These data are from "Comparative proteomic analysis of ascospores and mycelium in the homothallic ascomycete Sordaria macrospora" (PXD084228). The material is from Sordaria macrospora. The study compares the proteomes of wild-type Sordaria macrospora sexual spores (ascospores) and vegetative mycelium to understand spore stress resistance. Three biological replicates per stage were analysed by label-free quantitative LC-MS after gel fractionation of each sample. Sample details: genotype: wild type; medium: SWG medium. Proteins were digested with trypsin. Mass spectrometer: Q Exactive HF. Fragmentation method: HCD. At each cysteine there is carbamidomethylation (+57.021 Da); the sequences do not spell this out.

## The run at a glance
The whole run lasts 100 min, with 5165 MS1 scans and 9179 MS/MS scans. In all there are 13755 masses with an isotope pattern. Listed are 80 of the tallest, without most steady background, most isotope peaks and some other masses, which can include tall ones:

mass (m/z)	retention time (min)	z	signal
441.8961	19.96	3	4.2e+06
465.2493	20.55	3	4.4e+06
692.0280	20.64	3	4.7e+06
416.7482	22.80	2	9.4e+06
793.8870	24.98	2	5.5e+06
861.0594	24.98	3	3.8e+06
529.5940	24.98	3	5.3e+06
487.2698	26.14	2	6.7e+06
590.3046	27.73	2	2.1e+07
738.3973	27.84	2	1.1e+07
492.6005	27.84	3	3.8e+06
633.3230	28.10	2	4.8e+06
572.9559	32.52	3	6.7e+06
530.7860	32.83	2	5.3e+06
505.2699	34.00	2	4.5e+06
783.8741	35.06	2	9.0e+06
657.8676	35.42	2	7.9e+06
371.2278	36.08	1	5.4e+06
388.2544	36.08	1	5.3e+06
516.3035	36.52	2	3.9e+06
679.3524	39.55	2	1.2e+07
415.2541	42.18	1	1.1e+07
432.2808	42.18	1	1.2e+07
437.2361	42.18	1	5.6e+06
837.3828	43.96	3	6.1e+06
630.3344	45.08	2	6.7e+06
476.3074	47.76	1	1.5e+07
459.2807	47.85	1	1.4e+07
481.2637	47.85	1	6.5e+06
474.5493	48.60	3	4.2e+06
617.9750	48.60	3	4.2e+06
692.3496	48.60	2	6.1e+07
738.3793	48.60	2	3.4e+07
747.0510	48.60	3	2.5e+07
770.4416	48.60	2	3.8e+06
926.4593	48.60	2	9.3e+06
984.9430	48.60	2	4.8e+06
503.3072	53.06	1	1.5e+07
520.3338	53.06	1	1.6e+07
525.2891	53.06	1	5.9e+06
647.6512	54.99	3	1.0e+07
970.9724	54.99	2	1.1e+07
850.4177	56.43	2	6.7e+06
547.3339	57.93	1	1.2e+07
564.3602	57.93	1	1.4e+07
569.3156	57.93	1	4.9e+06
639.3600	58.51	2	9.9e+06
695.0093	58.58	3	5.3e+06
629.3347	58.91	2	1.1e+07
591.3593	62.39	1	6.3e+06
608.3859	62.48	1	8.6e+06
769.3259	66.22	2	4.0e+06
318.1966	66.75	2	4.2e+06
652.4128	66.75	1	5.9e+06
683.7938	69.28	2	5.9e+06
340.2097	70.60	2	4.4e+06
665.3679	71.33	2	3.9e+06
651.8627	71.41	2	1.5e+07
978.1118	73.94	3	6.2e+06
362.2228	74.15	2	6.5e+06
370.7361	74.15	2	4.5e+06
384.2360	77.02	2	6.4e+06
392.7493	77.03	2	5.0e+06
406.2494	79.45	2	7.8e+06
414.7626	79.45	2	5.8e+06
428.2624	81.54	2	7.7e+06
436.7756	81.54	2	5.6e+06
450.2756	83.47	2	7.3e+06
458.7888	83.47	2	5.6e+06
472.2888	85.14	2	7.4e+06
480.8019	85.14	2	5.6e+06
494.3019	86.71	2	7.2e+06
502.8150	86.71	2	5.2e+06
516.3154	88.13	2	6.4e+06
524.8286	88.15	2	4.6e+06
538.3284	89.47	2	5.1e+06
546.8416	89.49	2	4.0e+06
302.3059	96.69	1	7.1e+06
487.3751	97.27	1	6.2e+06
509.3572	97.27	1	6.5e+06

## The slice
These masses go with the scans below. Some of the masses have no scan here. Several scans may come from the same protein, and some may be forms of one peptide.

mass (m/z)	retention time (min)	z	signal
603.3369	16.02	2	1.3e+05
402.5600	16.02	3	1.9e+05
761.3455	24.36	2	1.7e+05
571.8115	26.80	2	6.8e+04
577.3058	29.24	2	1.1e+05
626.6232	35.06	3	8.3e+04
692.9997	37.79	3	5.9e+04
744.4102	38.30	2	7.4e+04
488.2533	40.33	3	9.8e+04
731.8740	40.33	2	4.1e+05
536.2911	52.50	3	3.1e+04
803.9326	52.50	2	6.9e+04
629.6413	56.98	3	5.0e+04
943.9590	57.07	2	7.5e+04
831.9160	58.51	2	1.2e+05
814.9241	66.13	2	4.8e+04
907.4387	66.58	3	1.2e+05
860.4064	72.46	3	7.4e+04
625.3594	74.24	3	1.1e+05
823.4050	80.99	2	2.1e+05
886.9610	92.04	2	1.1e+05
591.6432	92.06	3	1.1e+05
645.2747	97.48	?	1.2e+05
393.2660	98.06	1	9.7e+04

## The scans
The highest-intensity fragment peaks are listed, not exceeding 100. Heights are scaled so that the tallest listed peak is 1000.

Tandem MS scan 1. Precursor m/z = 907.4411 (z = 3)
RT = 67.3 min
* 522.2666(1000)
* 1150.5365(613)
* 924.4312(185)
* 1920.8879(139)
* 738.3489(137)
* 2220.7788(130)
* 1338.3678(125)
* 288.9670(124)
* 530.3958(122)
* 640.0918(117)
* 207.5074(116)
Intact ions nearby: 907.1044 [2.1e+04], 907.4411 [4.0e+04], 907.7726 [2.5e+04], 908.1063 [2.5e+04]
Labelled peaks: 522.27 (y4), 738.35 (y6 +TD), 924.43 (y8 +SV), 1150.54 (y10 +PE)
Plausible peptides: {"SIAGELVFQTGM[Oxidation]VGYPESVTDPSYR at M+1": "60%"}
Source protein: Pyrimidine-specific carbamoyl phosphate synthase-aspartate carbamoyl transferase (SMACR_00930, A0A8S8ZWV7), if the peptide is right

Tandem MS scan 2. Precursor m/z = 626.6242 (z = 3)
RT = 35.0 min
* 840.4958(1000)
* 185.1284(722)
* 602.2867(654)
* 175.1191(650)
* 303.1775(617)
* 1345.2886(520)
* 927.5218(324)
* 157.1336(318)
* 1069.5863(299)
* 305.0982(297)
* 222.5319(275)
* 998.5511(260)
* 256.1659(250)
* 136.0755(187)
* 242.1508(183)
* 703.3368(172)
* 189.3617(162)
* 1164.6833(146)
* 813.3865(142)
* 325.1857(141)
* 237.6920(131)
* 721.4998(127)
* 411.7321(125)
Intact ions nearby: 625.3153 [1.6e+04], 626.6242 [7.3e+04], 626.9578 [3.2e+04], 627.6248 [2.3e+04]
Labelled peaks: 175.12 (y1 +R), 303.18 (y2 +Q), 602.29 (y5 +PSD), 703.34 (y6 +T), 242.15 (b3 +GAL), 813.39 (y7-H2O), 325.19 (b4-CH4SO)
Plausible peptides: {"GALM[Oxidation]SVDDELQTPSDQR": "90%"}
Source protein: Pyrimidine-specific carbamoyl phosphate synthase-aspartate carbamoyl transferase (SMACR_00930, A0A8S8ZWV7)

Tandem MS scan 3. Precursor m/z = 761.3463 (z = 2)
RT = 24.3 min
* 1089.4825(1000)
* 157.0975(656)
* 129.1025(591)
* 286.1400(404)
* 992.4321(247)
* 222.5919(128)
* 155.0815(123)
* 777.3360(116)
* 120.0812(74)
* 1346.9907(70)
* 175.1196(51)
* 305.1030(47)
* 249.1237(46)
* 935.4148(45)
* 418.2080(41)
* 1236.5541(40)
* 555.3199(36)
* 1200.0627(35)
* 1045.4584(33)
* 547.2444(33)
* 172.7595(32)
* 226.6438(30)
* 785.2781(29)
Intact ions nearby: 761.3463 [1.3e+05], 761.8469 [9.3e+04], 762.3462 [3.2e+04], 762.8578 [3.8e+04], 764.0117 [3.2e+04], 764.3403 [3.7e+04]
Labelled peaks: 175.12 (y1 +R), 418.21 (y3 +NE), 547.24 (y4 +E), 777.34 (y6 +TE), 935.41 (y8 +GT), 992.43 (y9 +G), 1089.48 (y10 +P), 1236.55 (y11 +F), 157.10 (b2 +GV), 286.14 (b3 +E), 129.10 (a2), 155.08 (internal PG), 120.08 (F immonium)
Plausible peptides: {"GVEFPGGTTEENER": "99%"}
Source protein: Pyrimidine-specific carbamoyl phosphate synthase-aspartate carbamoyl transferase (SMACR_00930, A0A8S8ZWV7)

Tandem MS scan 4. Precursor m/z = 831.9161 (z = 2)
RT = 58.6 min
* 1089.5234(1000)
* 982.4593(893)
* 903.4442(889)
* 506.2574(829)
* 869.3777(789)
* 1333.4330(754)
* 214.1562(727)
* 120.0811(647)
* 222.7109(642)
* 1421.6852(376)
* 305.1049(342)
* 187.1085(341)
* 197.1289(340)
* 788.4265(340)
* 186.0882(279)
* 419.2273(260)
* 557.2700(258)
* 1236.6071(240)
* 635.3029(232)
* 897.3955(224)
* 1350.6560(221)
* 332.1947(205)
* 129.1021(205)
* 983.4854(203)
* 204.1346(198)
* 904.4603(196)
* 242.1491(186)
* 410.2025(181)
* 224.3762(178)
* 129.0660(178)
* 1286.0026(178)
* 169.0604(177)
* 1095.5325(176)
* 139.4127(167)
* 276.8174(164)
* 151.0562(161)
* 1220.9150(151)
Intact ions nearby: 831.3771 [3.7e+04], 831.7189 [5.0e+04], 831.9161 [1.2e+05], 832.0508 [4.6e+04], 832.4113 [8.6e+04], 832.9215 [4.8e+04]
Labelled peaks: 788.43 (y7), 903.44 (y8 +D), 1089.52 (y9 +W), 1236.61 (y10 +F), 1350.66 (y11 +N), 1421.69 (y12 +A), 242.15 (b2 +QL), 410.20 (b4-NH3), 557.27 (b5-NH3), 214.16 (a2), 120.08 (F immonium)
Plausible peptides: {"QLANFWDSNELAVR": "90%"}
Source protein: Pyrimidine-specific carbamoyl phosphate synthase-aspartate carbamoyl transferase (SMACR_00930, A0A8S8ZWV7)

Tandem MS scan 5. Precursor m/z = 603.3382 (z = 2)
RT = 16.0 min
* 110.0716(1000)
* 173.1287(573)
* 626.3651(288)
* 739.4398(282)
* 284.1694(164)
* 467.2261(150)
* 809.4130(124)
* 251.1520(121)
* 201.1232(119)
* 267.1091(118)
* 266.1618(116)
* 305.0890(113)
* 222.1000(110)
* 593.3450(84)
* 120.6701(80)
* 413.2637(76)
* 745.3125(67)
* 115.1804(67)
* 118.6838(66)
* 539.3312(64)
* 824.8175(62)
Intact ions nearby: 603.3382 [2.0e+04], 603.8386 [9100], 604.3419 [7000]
Labelled peaks: 284.17 (y2 +HK), 539.33 (y5 +AAL), 626.37 (y6 +S), 739.44 (y7 +I), 201.12 (b2 +TV), 467.23 (b4 +EH), 809.41 (b8), 266.16 (y2-H2O), 173.13 (a2), 251.15 (internal HI), 267.11 (internal EH), 110.07 (H immonium)
Plausible peptides: {"TVEHISAALHK": "99%"}
Source protein: Pyrimidine-specific carbamoyl phosphate synthase-aspartate carbamoyl transferase (SMACR_00930, A0A8S8ZWV7)

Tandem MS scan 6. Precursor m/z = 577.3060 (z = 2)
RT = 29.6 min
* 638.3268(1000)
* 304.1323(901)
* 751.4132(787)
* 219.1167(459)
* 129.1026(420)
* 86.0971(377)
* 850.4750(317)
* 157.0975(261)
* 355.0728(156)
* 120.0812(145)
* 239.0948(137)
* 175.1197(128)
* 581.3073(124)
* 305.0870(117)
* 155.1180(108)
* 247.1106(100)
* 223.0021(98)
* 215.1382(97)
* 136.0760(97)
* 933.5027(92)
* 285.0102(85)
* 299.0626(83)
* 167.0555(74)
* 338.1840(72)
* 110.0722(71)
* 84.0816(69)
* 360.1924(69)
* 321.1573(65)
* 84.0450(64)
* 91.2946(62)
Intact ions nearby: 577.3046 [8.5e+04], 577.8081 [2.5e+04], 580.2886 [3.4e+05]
Labelled peaks: 175.12 (y1 +R), 338.18 (y2 +Y), 581.31 (y5 +SGV), 638.33 (y6 +G), 751.41 (y7 +L), 850.48 (y8 +V), 157.10 (b2 +GV), 304.13 (b3 +M[Oxidation]), 321.16 (y2-NH3), 129.10 (a2), 219.12 (internal VM[Oxidation]-CO), 247.11 (internal VM[Oxidation]), 86.10 (L/I immonium), 136.08 (Y immonium)
Plausible peptides: {"GVM[Oxidation]VLGSGVYR": "99%"}
Source protein: Pyrimidine-specific carbamoyl phosphate synthase-aspartate carbamoyl transferase (SMACR_00930, A0A8S8ZWV7)

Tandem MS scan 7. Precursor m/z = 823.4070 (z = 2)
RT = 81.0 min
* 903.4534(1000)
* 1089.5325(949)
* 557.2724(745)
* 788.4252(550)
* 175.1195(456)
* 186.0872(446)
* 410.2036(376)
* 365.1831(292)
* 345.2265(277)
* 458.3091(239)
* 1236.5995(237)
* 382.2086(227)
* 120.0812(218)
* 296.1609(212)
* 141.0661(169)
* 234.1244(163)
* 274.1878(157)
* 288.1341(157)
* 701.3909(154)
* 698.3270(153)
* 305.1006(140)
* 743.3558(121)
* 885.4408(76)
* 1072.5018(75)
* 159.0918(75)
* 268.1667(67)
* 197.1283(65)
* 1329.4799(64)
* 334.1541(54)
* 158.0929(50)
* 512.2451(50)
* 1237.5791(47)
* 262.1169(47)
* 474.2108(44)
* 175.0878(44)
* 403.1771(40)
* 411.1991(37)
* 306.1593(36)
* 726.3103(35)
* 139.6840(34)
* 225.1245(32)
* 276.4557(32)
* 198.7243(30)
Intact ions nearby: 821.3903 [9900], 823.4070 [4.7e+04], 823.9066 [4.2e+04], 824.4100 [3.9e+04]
Against scan 4, the neutral mass is about 17.02 Da lighter. The peaks in common include scan 4's y7, y8, y9 and y10. Moved by the same mass: scan 4's b2 to 225.12.
Labelled peaks: 175.12 (y1 +R), 274.19 (y2 +V), 345.23 (y3 +A), 458.31 (y4 +L), 701.39 (y6 +NE), 788.43 (y7 +S), 903.45 (y8 +D), 1089.53 (y9 +W), 1236.60 (y10 +F), 225.12 (b2 +[Gln->pyro-Glu]-QL), 296.16 (b3 +A), 410.20 (b4 +N), 557.27 (b5 +F), 743.36 (b6 +W), 158.09 (y1-NH3), 885.44 (y8-H2O), 1072.50 (y9-NH3), 197.13 (a2), 268.17 (a3), 382.21 (a4), 186.09 (internal AN), 234.12 (internal NF-CO), 262.12 (internal NF), 306.16 (internal FW-CO), 334.15 (internal FW), 120.08 (F immonium), 159.09 (W immonium)
Plausible peptides: {"[Gln->pyro-Glu]-QLANFWDSNELAVR": "99%"}
Source protein: Pyrimidine-specific carbamoyl phosphate synthase-aspartate carbamoyl transferase (SMACR_00930, A0A8S8ZWV7)

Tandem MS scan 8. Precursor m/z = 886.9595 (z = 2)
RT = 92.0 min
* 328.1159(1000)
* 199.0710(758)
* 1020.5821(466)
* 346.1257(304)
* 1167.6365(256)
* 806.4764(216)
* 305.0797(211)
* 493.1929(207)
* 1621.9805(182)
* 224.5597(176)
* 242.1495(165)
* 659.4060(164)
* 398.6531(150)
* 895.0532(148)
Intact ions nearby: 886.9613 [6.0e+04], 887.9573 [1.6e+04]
Labelled peaks: 659.41 (y6), 806.48 (y7 +F), 1020.58 (y9 +DV), 1167.64 (y10 +F), 346.13 (b3 +DTE), 493.19 (b4 +F), 199.07 (b2-H2O), 328.12 (b3-H2O), 242.15 (internal IQ)
Plausible peptides: {"DTEFLFDVFIQTVAK": "90%"}
Source protein: Pyrimidine-specific carbamoyl phosphate synthase-aspartate carbamoyl transferase (SMACR_00930, A0A8S8ZWV7)

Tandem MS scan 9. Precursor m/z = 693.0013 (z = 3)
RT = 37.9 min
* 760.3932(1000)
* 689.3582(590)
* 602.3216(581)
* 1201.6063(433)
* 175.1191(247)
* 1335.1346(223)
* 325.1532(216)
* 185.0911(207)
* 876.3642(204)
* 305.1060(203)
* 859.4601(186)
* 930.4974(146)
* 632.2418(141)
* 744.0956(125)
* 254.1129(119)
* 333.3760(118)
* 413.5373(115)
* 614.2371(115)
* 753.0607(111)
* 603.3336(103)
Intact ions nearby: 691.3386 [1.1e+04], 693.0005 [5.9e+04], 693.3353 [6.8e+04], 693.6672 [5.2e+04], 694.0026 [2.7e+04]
Labelled peaks: 175.12 (y1 +R), 602.32 (y6), 689.36 (y7 +S), 760.39 (y8 +A), 859.46 (y9 +V), 930.50 (y10 +A), 1201.61 (y13 +PSS), 632.24 (b6), 876.36 (b8 +PF), 614.24 (b6-H2O), 185.09 (internal PS)
Plausible peptides: {"ETADTNPFPSSAVASPTTAGR": "90%"}
Source protein: GYF domain-containing protein (SMACR_07280, A0A8S8ZI36)

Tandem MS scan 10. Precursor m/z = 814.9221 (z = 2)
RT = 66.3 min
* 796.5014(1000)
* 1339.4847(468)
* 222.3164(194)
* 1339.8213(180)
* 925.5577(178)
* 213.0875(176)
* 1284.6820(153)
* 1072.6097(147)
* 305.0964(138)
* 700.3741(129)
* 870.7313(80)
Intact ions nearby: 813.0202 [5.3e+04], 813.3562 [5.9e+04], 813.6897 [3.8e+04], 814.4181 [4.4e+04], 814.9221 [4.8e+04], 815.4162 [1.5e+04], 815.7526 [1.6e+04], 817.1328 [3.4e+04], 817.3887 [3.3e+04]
Labelled peaks: 796.50 (y7), 925.56 (y8 +E), 1072.61 (y9 +F), 1284.68 (y11 +PD), 700.37 (y12^2 +D), 213.09 (internal DP)
Plausible peptides: {"VEDPDFEPLGQLIR at M+1": "90%"}
Source protein: GYF domain-containing protein (SMACR_07280, A0A8S8ZI36)

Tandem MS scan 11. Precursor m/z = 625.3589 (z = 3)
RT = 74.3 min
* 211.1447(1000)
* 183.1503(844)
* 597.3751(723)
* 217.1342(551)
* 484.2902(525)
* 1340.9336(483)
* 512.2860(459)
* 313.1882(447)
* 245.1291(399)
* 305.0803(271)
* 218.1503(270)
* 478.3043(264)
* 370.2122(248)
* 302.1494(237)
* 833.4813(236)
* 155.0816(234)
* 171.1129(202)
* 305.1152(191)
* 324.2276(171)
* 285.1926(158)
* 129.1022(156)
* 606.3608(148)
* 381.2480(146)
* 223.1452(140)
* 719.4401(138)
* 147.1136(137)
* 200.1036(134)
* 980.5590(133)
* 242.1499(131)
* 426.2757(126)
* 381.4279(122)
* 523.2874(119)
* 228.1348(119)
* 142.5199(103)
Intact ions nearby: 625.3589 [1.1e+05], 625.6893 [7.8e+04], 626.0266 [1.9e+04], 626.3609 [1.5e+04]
Labelled peaks: 147.11 (y1 +K), 218.15 (y2 +A), 478.30 (y4 +FI), 606.36 (y5 +Q), 719.44 (y6 +I), 833.48 (y7 +N), 980.56 (y8 +F), 171.11 (b2 +IG), 242.15 (b3 +A), 313.19 (b4 +A), 426.28 (b5 +L), 129.10 (y1-H2O), 523.29 (b6-NH3), 285.19 (a4), 200.10 (internal GAA), 302.15 (internal GPF), 370.21 (internal AALN)
Plausible peptides: {"IGAALNVTGPFNIQFIAK": "99%"}
Source protein: Pyrimidine-specific carbamoyl phosphate synthase-aspartate carbamoyl transferase (SMACR_00930, A0A8S8ZWV7)

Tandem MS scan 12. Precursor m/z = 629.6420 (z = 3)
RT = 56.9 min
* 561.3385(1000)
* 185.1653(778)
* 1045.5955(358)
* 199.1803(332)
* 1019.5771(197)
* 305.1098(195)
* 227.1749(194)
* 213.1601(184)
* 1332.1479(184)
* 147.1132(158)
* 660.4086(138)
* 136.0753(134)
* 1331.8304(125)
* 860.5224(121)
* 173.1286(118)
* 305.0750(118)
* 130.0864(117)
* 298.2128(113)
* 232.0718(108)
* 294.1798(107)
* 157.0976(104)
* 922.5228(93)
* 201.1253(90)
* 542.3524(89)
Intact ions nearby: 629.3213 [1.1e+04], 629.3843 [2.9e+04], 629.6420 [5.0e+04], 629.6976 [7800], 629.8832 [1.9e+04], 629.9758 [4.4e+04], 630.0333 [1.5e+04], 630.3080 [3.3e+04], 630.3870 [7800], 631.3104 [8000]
Labelled peaks: 147.11 (y1 +K), 173.13 (y3^2 +VV), 922.52 (y8), 1019.58 (y9 +P), 201.13 (b2 +VT), 130.09 (y1-NH3), 136.08 (Y immonium)
Plausible peptides: {"VTCACFEPSLDYVVVK": "90%"}
Source protein: Pyrimidine-specific carbamoyl phosphate synthase-aspartate carbamoyl transferase (SMACR_00930, A0A8S8ZWV7)

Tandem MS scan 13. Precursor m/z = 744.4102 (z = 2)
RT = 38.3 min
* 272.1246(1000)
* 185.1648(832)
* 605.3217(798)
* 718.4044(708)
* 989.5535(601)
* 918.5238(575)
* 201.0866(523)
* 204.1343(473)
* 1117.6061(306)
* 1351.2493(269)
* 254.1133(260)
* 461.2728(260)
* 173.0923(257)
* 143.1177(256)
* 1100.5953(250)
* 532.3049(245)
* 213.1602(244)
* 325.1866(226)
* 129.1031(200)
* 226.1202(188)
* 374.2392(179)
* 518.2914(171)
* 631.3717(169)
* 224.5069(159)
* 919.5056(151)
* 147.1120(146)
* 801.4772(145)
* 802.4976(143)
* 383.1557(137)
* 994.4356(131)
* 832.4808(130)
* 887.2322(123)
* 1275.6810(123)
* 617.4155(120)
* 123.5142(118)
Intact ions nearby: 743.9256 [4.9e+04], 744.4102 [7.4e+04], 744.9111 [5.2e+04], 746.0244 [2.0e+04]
Labelled peaks: 147.11 (y1 +K), 204.13 (y2 +G), 374.24 (y4 +GL), 461.27 (y5 +S), 518.29 (y6 +G), 605.32 (y7 +S), 718.40 (y8 +I), 918.52 (y10 +SI), 989.55 (y11 +A), 1117.61 (y12 +Q), 201.09 (b2 +EA), 272.12 (b3 +A), 129.10 (y1-H2O), 1100.60 (y12-NH3), 254.11 (b3-H2O), 173.09 (a2)
Plausible peptides: {"EAAVQASIISGSGLGK": "99%"}
Source protein: GYF domain-containing protein (SMACR_07280, A0A8S8ZI36)

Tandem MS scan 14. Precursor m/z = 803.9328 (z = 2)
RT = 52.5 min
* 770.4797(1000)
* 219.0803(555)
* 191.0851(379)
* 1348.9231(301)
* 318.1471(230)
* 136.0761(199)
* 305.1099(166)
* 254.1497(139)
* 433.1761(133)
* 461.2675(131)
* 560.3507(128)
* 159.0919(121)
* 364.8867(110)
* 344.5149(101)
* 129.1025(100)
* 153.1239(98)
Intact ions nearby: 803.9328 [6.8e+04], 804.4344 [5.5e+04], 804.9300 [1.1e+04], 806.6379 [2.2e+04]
Labelled peaks: 461.27 (y4), 560.35 (y5 +V), 770.48 (y7 +PL), 219.08 (b2 +M[Oxidation]A), 318.15 (b3 +V), 433.18 (b4 +D), 129.10 (y1-H2O), 254.15 (b3-CH4SO), 191.09 (a2), 136.08 (Y immonium)
Plausible peptides: {"M[Oxidation]AVDYQIPLVTNVK": "90%"}
Source protein: Pyrimidine-specific carbamoyl phosphate synthase-aspartate carbamoyl transferase (SMACR_00930, A0A8S8ZWV7)

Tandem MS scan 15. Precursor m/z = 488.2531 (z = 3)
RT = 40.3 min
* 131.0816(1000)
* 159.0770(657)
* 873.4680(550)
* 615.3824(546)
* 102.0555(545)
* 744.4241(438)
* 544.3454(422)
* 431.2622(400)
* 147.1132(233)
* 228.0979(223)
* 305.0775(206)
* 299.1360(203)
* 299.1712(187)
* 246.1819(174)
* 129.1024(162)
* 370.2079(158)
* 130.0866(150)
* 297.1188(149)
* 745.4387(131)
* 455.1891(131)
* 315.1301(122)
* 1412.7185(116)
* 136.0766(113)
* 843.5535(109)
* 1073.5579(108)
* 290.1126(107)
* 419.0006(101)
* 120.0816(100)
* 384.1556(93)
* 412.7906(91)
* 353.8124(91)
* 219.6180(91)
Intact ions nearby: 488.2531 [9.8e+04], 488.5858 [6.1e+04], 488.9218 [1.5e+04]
Labelled peaks: 147.11 (y1 +K), 246.18 (y2 +V), 431.26 (y4 +NA), 544.35 (y5 +L), 615.38 (y6 +A), 744.42 (y7 +E), 873.47 (y8 +E), 159.08 (b2 +SA), 129.10 (y1-H2O), 130.09 (y1-NH3), 228.10 (b3-H2O), 299.14 (b4-H2O), 131.08 (a2), 299.17 (internal ALN), 370.21 (internal ALNA), 102.06 (E immonium)
Plausible peptides: {"SASASSVEEALNAVK": "99%"}
Source protein: Pyrimidine-specific carbamoyl phosphate synthase-aspartate carbamoyl transferase (SMACR_00930, A0A8S8ZWV7)

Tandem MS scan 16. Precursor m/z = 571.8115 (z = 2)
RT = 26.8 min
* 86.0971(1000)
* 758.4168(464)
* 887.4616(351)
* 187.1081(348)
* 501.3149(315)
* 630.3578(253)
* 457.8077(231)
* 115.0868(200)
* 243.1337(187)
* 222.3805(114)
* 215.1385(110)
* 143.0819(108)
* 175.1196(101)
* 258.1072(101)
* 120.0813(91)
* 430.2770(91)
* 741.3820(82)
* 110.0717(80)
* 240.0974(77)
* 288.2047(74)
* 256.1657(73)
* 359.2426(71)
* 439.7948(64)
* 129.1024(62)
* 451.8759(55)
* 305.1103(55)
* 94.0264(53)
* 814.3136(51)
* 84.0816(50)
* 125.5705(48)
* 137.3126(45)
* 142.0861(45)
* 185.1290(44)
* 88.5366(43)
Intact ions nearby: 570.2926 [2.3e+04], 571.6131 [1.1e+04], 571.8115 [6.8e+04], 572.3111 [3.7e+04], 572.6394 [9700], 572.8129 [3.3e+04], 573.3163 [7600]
Labelled peaks: 175.12 (y1 +R), 288.20 (y2 +L), 359.24 (y3 +A), 430.28 (y4 +A), 501.31 (y5 +A), 630.36 (y6 +E), 758.42 (y7 +Q), 887.46 (y8 +E), 143.08 (b2 +AA), 256.17 (b3 +L), 115.09 (a2), 185.13 (internal AL), 215.14 (internal LE-CO), 240.10 (internal EQ-H2O), 243.13 (internal LE), 258.11 (internal EQ), 86.10 (L/I immonium)
Plausible peptides: {"AALEQEAAALR": "99%"}
Source protein: GYF domain-containing protein (SMACR_07280, A0A8S8ZI36)

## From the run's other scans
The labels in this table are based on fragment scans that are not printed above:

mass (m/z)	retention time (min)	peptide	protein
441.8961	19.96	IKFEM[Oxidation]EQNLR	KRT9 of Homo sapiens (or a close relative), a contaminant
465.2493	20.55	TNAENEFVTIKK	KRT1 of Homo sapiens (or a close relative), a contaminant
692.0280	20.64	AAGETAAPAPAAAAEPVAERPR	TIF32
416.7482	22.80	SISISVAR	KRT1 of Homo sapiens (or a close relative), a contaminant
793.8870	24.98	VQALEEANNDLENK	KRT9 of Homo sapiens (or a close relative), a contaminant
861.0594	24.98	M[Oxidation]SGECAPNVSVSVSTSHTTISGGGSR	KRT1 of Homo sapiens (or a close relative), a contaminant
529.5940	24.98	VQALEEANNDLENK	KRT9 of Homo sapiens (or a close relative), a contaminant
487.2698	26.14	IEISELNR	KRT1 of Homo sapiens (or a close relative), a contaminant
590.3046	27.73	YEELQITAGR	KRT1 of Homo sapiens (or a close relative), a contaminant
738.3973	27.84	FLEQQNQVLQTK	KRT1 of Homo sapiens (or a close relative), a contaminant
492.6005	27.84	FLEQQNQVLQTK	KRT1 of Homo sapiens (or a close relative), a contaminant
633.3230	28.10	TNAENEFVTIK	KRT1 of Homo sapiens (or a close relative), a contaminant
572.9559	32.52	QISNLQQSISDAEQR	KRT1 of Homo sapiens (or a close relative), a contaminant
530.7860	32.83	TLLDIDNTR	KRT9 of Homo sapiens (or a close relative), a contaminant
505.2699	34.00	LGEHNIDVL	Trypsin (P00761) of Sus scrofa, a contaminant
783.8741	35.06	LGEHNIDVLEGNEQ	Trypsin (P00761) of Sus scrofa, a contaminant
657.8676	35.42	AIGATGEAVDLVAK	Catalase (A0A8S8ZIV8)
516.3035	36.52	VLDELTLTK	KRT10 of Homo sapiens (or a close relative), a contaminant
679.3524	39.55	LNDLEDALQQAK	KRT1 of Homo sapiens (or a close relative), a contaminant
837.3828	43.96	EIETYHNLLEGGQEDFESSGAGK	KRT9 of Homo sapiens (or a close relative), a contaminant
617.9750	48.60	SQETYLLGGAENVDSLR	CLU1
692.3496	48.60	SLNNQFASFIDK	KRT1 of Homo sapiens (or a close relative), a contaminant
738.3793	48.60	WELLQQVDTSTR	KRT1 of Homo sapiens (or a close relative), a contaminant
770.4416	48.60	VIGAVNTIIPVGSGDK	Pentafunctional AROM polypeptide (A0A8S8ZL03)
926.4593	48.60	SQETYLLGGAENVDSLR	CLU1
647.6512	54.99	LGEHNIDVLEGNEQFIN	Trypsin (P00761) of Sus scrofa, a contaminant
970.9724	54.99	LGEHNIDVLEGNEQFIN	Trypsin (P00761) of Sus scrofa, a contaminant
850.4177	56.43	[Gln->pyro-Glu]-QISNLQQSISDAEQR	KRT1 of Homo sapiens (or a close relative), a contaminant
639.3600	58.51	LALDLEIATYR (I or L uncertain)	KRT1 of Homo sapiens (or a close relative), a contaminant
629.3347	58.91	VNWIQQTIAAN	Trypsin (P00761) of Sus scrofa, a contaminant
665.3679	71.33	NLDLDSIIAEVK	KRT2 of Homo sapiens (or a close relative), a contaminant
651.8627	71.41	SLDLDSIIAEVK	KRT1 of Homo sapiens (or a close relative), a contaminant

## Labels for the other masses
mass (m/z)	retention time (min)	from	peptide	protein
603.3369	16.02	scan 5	TVEHISAALHK	Pyrimidine-specific carbamoyl phosphate synthase-aspartate carbamoyl transferase (A0A8S8ZWV7)
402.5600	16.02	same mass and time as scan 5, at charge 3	TVEHISAALHK	Pyrimidine-specific carbamoyl phosphate synthase-aspartate carbamoyl transferase (A0A8S8ZWV7)
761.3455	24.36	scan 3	GVEFPGGTTEENER	Pyrimidine-specific carbamoyl phosphate synthase-aspartate carbamoyl transferase (A0A8S8ZWV7)
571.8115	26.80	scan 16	AALEQEAAALR	GYF domain-containing protein (A0A8S8ZI36)
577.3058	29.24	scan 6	GVM[Oxidation]VLGSGVYR	Pyrimidine-specific carbamoyl phosphate synthase-aspartate carbamoyl transferase (A0A8S8ZWV7)
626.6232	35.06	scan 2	GALM[Oxidation]SVDDELQTPSDQR	Pyrimidine-specific carbamoyl phosphate synthase-aspartate carbamoyl transferase (A0A8S8ZWV7)
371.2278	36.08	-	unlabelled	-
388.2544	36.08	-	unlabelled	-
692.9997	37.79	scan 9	ETADTNPFPSSAVASPTTAGR	GYF domain-containing protein (A0A8S8ZI36)
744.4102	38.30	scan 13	EAAVQASIISGSGLGK	GYF domain-containing protein (A0A8S8ZI36)
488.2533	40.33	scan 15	SASASSVEEALNAVK	Pyrimidine-specific carbamoyl phosphate synthase-aspartate carbamoyl transferase (A0A8S8ZWV7)
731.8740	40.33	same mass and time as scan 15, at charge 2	SASASSVEEALNAVK	Pyrimidine-specific carbamoyl phosphate synthase-aspartate carbamoyl transferase (A0A8S8ZWV7)
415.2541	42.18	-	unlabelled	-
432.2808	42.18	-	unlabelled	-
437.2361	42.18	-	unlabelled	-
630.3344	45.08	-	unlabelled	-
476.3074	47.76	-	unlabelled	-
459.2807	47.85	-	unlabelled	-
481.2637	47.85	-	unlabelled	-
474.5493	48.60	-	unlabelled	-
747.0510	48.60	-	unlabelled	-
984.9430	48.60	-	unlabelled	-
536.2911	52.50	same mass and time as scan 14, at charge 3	M[Oxidation]AVDYQIPLVTNVK	Pyrimidine-specific carbamoyl phosphate synthase-aspartate carbamoyl transferase (A0A8S8ZWV7)
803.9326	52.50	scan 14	M[Oxidation]AVDYQIPLVTNVK	Pyrimidine-specific carbamoyl phosphate synthase-aspartate carbamoyl transferase (A0A8S8ZWV7)
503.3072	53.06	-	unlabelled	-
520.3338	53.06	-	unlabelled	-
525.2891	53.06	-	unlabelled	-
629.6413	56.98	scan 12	VTCACFEPSLDYVVVK	Pyrimidine-specific carbamoyl phosphate synthase-aspartate carbamoyl transferase (A0A8S8ZWV7)
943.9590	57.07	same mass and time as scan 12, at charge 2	VTCACFEPSLDYVVVK	Pyrimidine-specific carbamoyl phosphate synthase-aspartate carbamoyl transferase (A0A8S8ZWV7)
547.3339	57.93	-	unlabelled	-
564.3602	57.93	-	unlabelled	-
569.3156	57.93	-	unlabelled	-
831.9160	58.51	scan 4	QLANFWDSNELAVR	Pyrimidine-specific carbamoyl phosphate synthase-aspartate carbamoyl transferase (A0A8S8ZWV7)
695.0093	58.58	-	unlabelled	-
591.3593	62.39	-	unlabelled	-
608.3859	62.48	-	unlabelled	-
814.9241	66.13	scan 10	VEDPDFEPLGQLIR at M+1	GYF domain-containing protein (A0A8S8ZI36)
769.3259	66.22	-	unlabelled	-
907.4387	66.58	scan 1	SIAGELVFQTGM[Oxidation]VGYPESVTDPSYR at M+1 (uncertain)	Pyrimidine-specific carbamoyl phosphate synthase-aspartate carbamoyl transferase (A0A8S8ZWV7), if the peptide is right
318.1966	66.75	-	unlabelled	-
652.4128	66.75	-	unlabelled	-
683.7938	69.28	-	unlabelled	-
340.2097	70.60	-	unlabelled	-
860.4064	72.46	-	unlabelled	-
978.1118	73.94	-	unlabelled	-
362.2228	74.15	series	likely an ethoxylated polymer, one of a series 44.026 Da apart in neutral mass	-
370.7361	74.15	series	likely an ethoxylated polymer, one of a series 44.026 Da apart in neutral mass	-
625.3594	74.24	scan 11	IGAALNVTGPFNIQFIAK	Pyrimidine-specific carbamoyl phosphate synthase-aspartate carbamoyl transferase (A0A8S8ZWV7)
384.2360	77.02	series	likely an ethoxylated polymer, one of a series 44.026 Da apart in neutral mass	-
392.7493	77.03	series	likely an ethoxylated polymer, one of a series 44.026 Da apart in neutral mass	-
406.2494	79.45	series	likely an ethoxylated polymer, one of a series 44.026 Da apart in neutral mass	-
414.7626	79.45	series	likely an ethoxylated polymer, one of a series 44.026 Da apart in neutral mass	-
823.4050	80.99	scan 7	[Gln->pyro-Glu]-QLANFWDSNELAVR	Pyrimidine-specific carbamoyl phosphate synthase-aspartate carbamoyl transferase (A0A8S8ZWV7)
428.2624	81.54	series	likely an ethoxylated polymer, one of a series 44.026 Da apart in neutral mass	-
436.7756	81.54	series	likely an ethoxylated polymer, one of a series 44.026 Da apart in neutral mass	-
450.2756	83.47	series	likely an ethoxylated polymer, one of a series 44.026 Da apart in neutral mass	-
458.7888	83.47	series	likely an ethoxylated polymer, one of a series 44.026 Da apart in neutral mass	-
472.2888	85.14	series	likely an ethoxylated polymer, one of a series 44.026 Da apart in neutral mass	-
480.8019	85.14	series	likely an ethoxylated polymer, one of a series 44.026 Da apart in neutral mass	-
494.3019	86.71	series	likely an ethoxylated polymer, one of a series 44.026 Da apart in neutral mass	-
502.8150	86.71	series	likely an ethoxylated polymer, one of a series 44.026 Da apart in neutral mass	-
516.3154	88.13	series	likely an ethoxylated polymer, one of a series 44.026 Da apart in neutral mass	-
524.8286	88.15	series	likely an ethoxylated polymer, one of a series 44.026 Da apart in neutral mass	-
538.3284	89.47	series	likely an ethoxylated polymer, one of a series 44.026 Da apart in neutral mass	-
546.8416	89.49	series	likely an ethoxylated polymer, one of a series 44.026 Da apart in neutral mass	-
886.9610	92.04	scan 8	DTEFLFDVFIQTVAK	Pyrimidine-specific carbamoyl phosphate synthase-aspartate carbamoyl transferase (A0A8S8ZWV7)
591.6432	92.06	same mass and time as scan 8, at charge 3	DTEFLFDVFIQTVAK	Pyrimidine-specific carbamoyl phosphate synthase-aspartate carbamoyl transferase (A0A8S8ZWV7)
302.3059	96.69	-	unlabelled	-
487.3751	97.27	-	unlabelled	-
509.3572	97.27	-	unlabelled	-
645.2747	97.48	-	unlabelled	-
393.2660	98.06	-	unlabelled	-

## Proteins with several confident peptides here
- Scans 2, 3, 4, 5, 6, 7, 8, 11, 12, 14 and 15: 10 peptides of Pyrimidine-specific carbamoyl phosphate synthase-aspartate carbamoyl transferase (SMACR_00930, A0A8S8ZWV7). These scans cover residues 283-293, 395-409, 420-433, 577-591, 770-785, 841-857, 925-938, 984-994, 1239-1256 and 1465-1478 of its 1832 residues. Scan 1 may belong here too.
- Scans 9, 10, 13 and 16: 4 peptides of GYF domain-containing protein (SMACR_07280, A0A8S8ZI36). These scans cover residues 259-279, 778-791, 1203-1213 and 1281-1296 of its 1514 residues.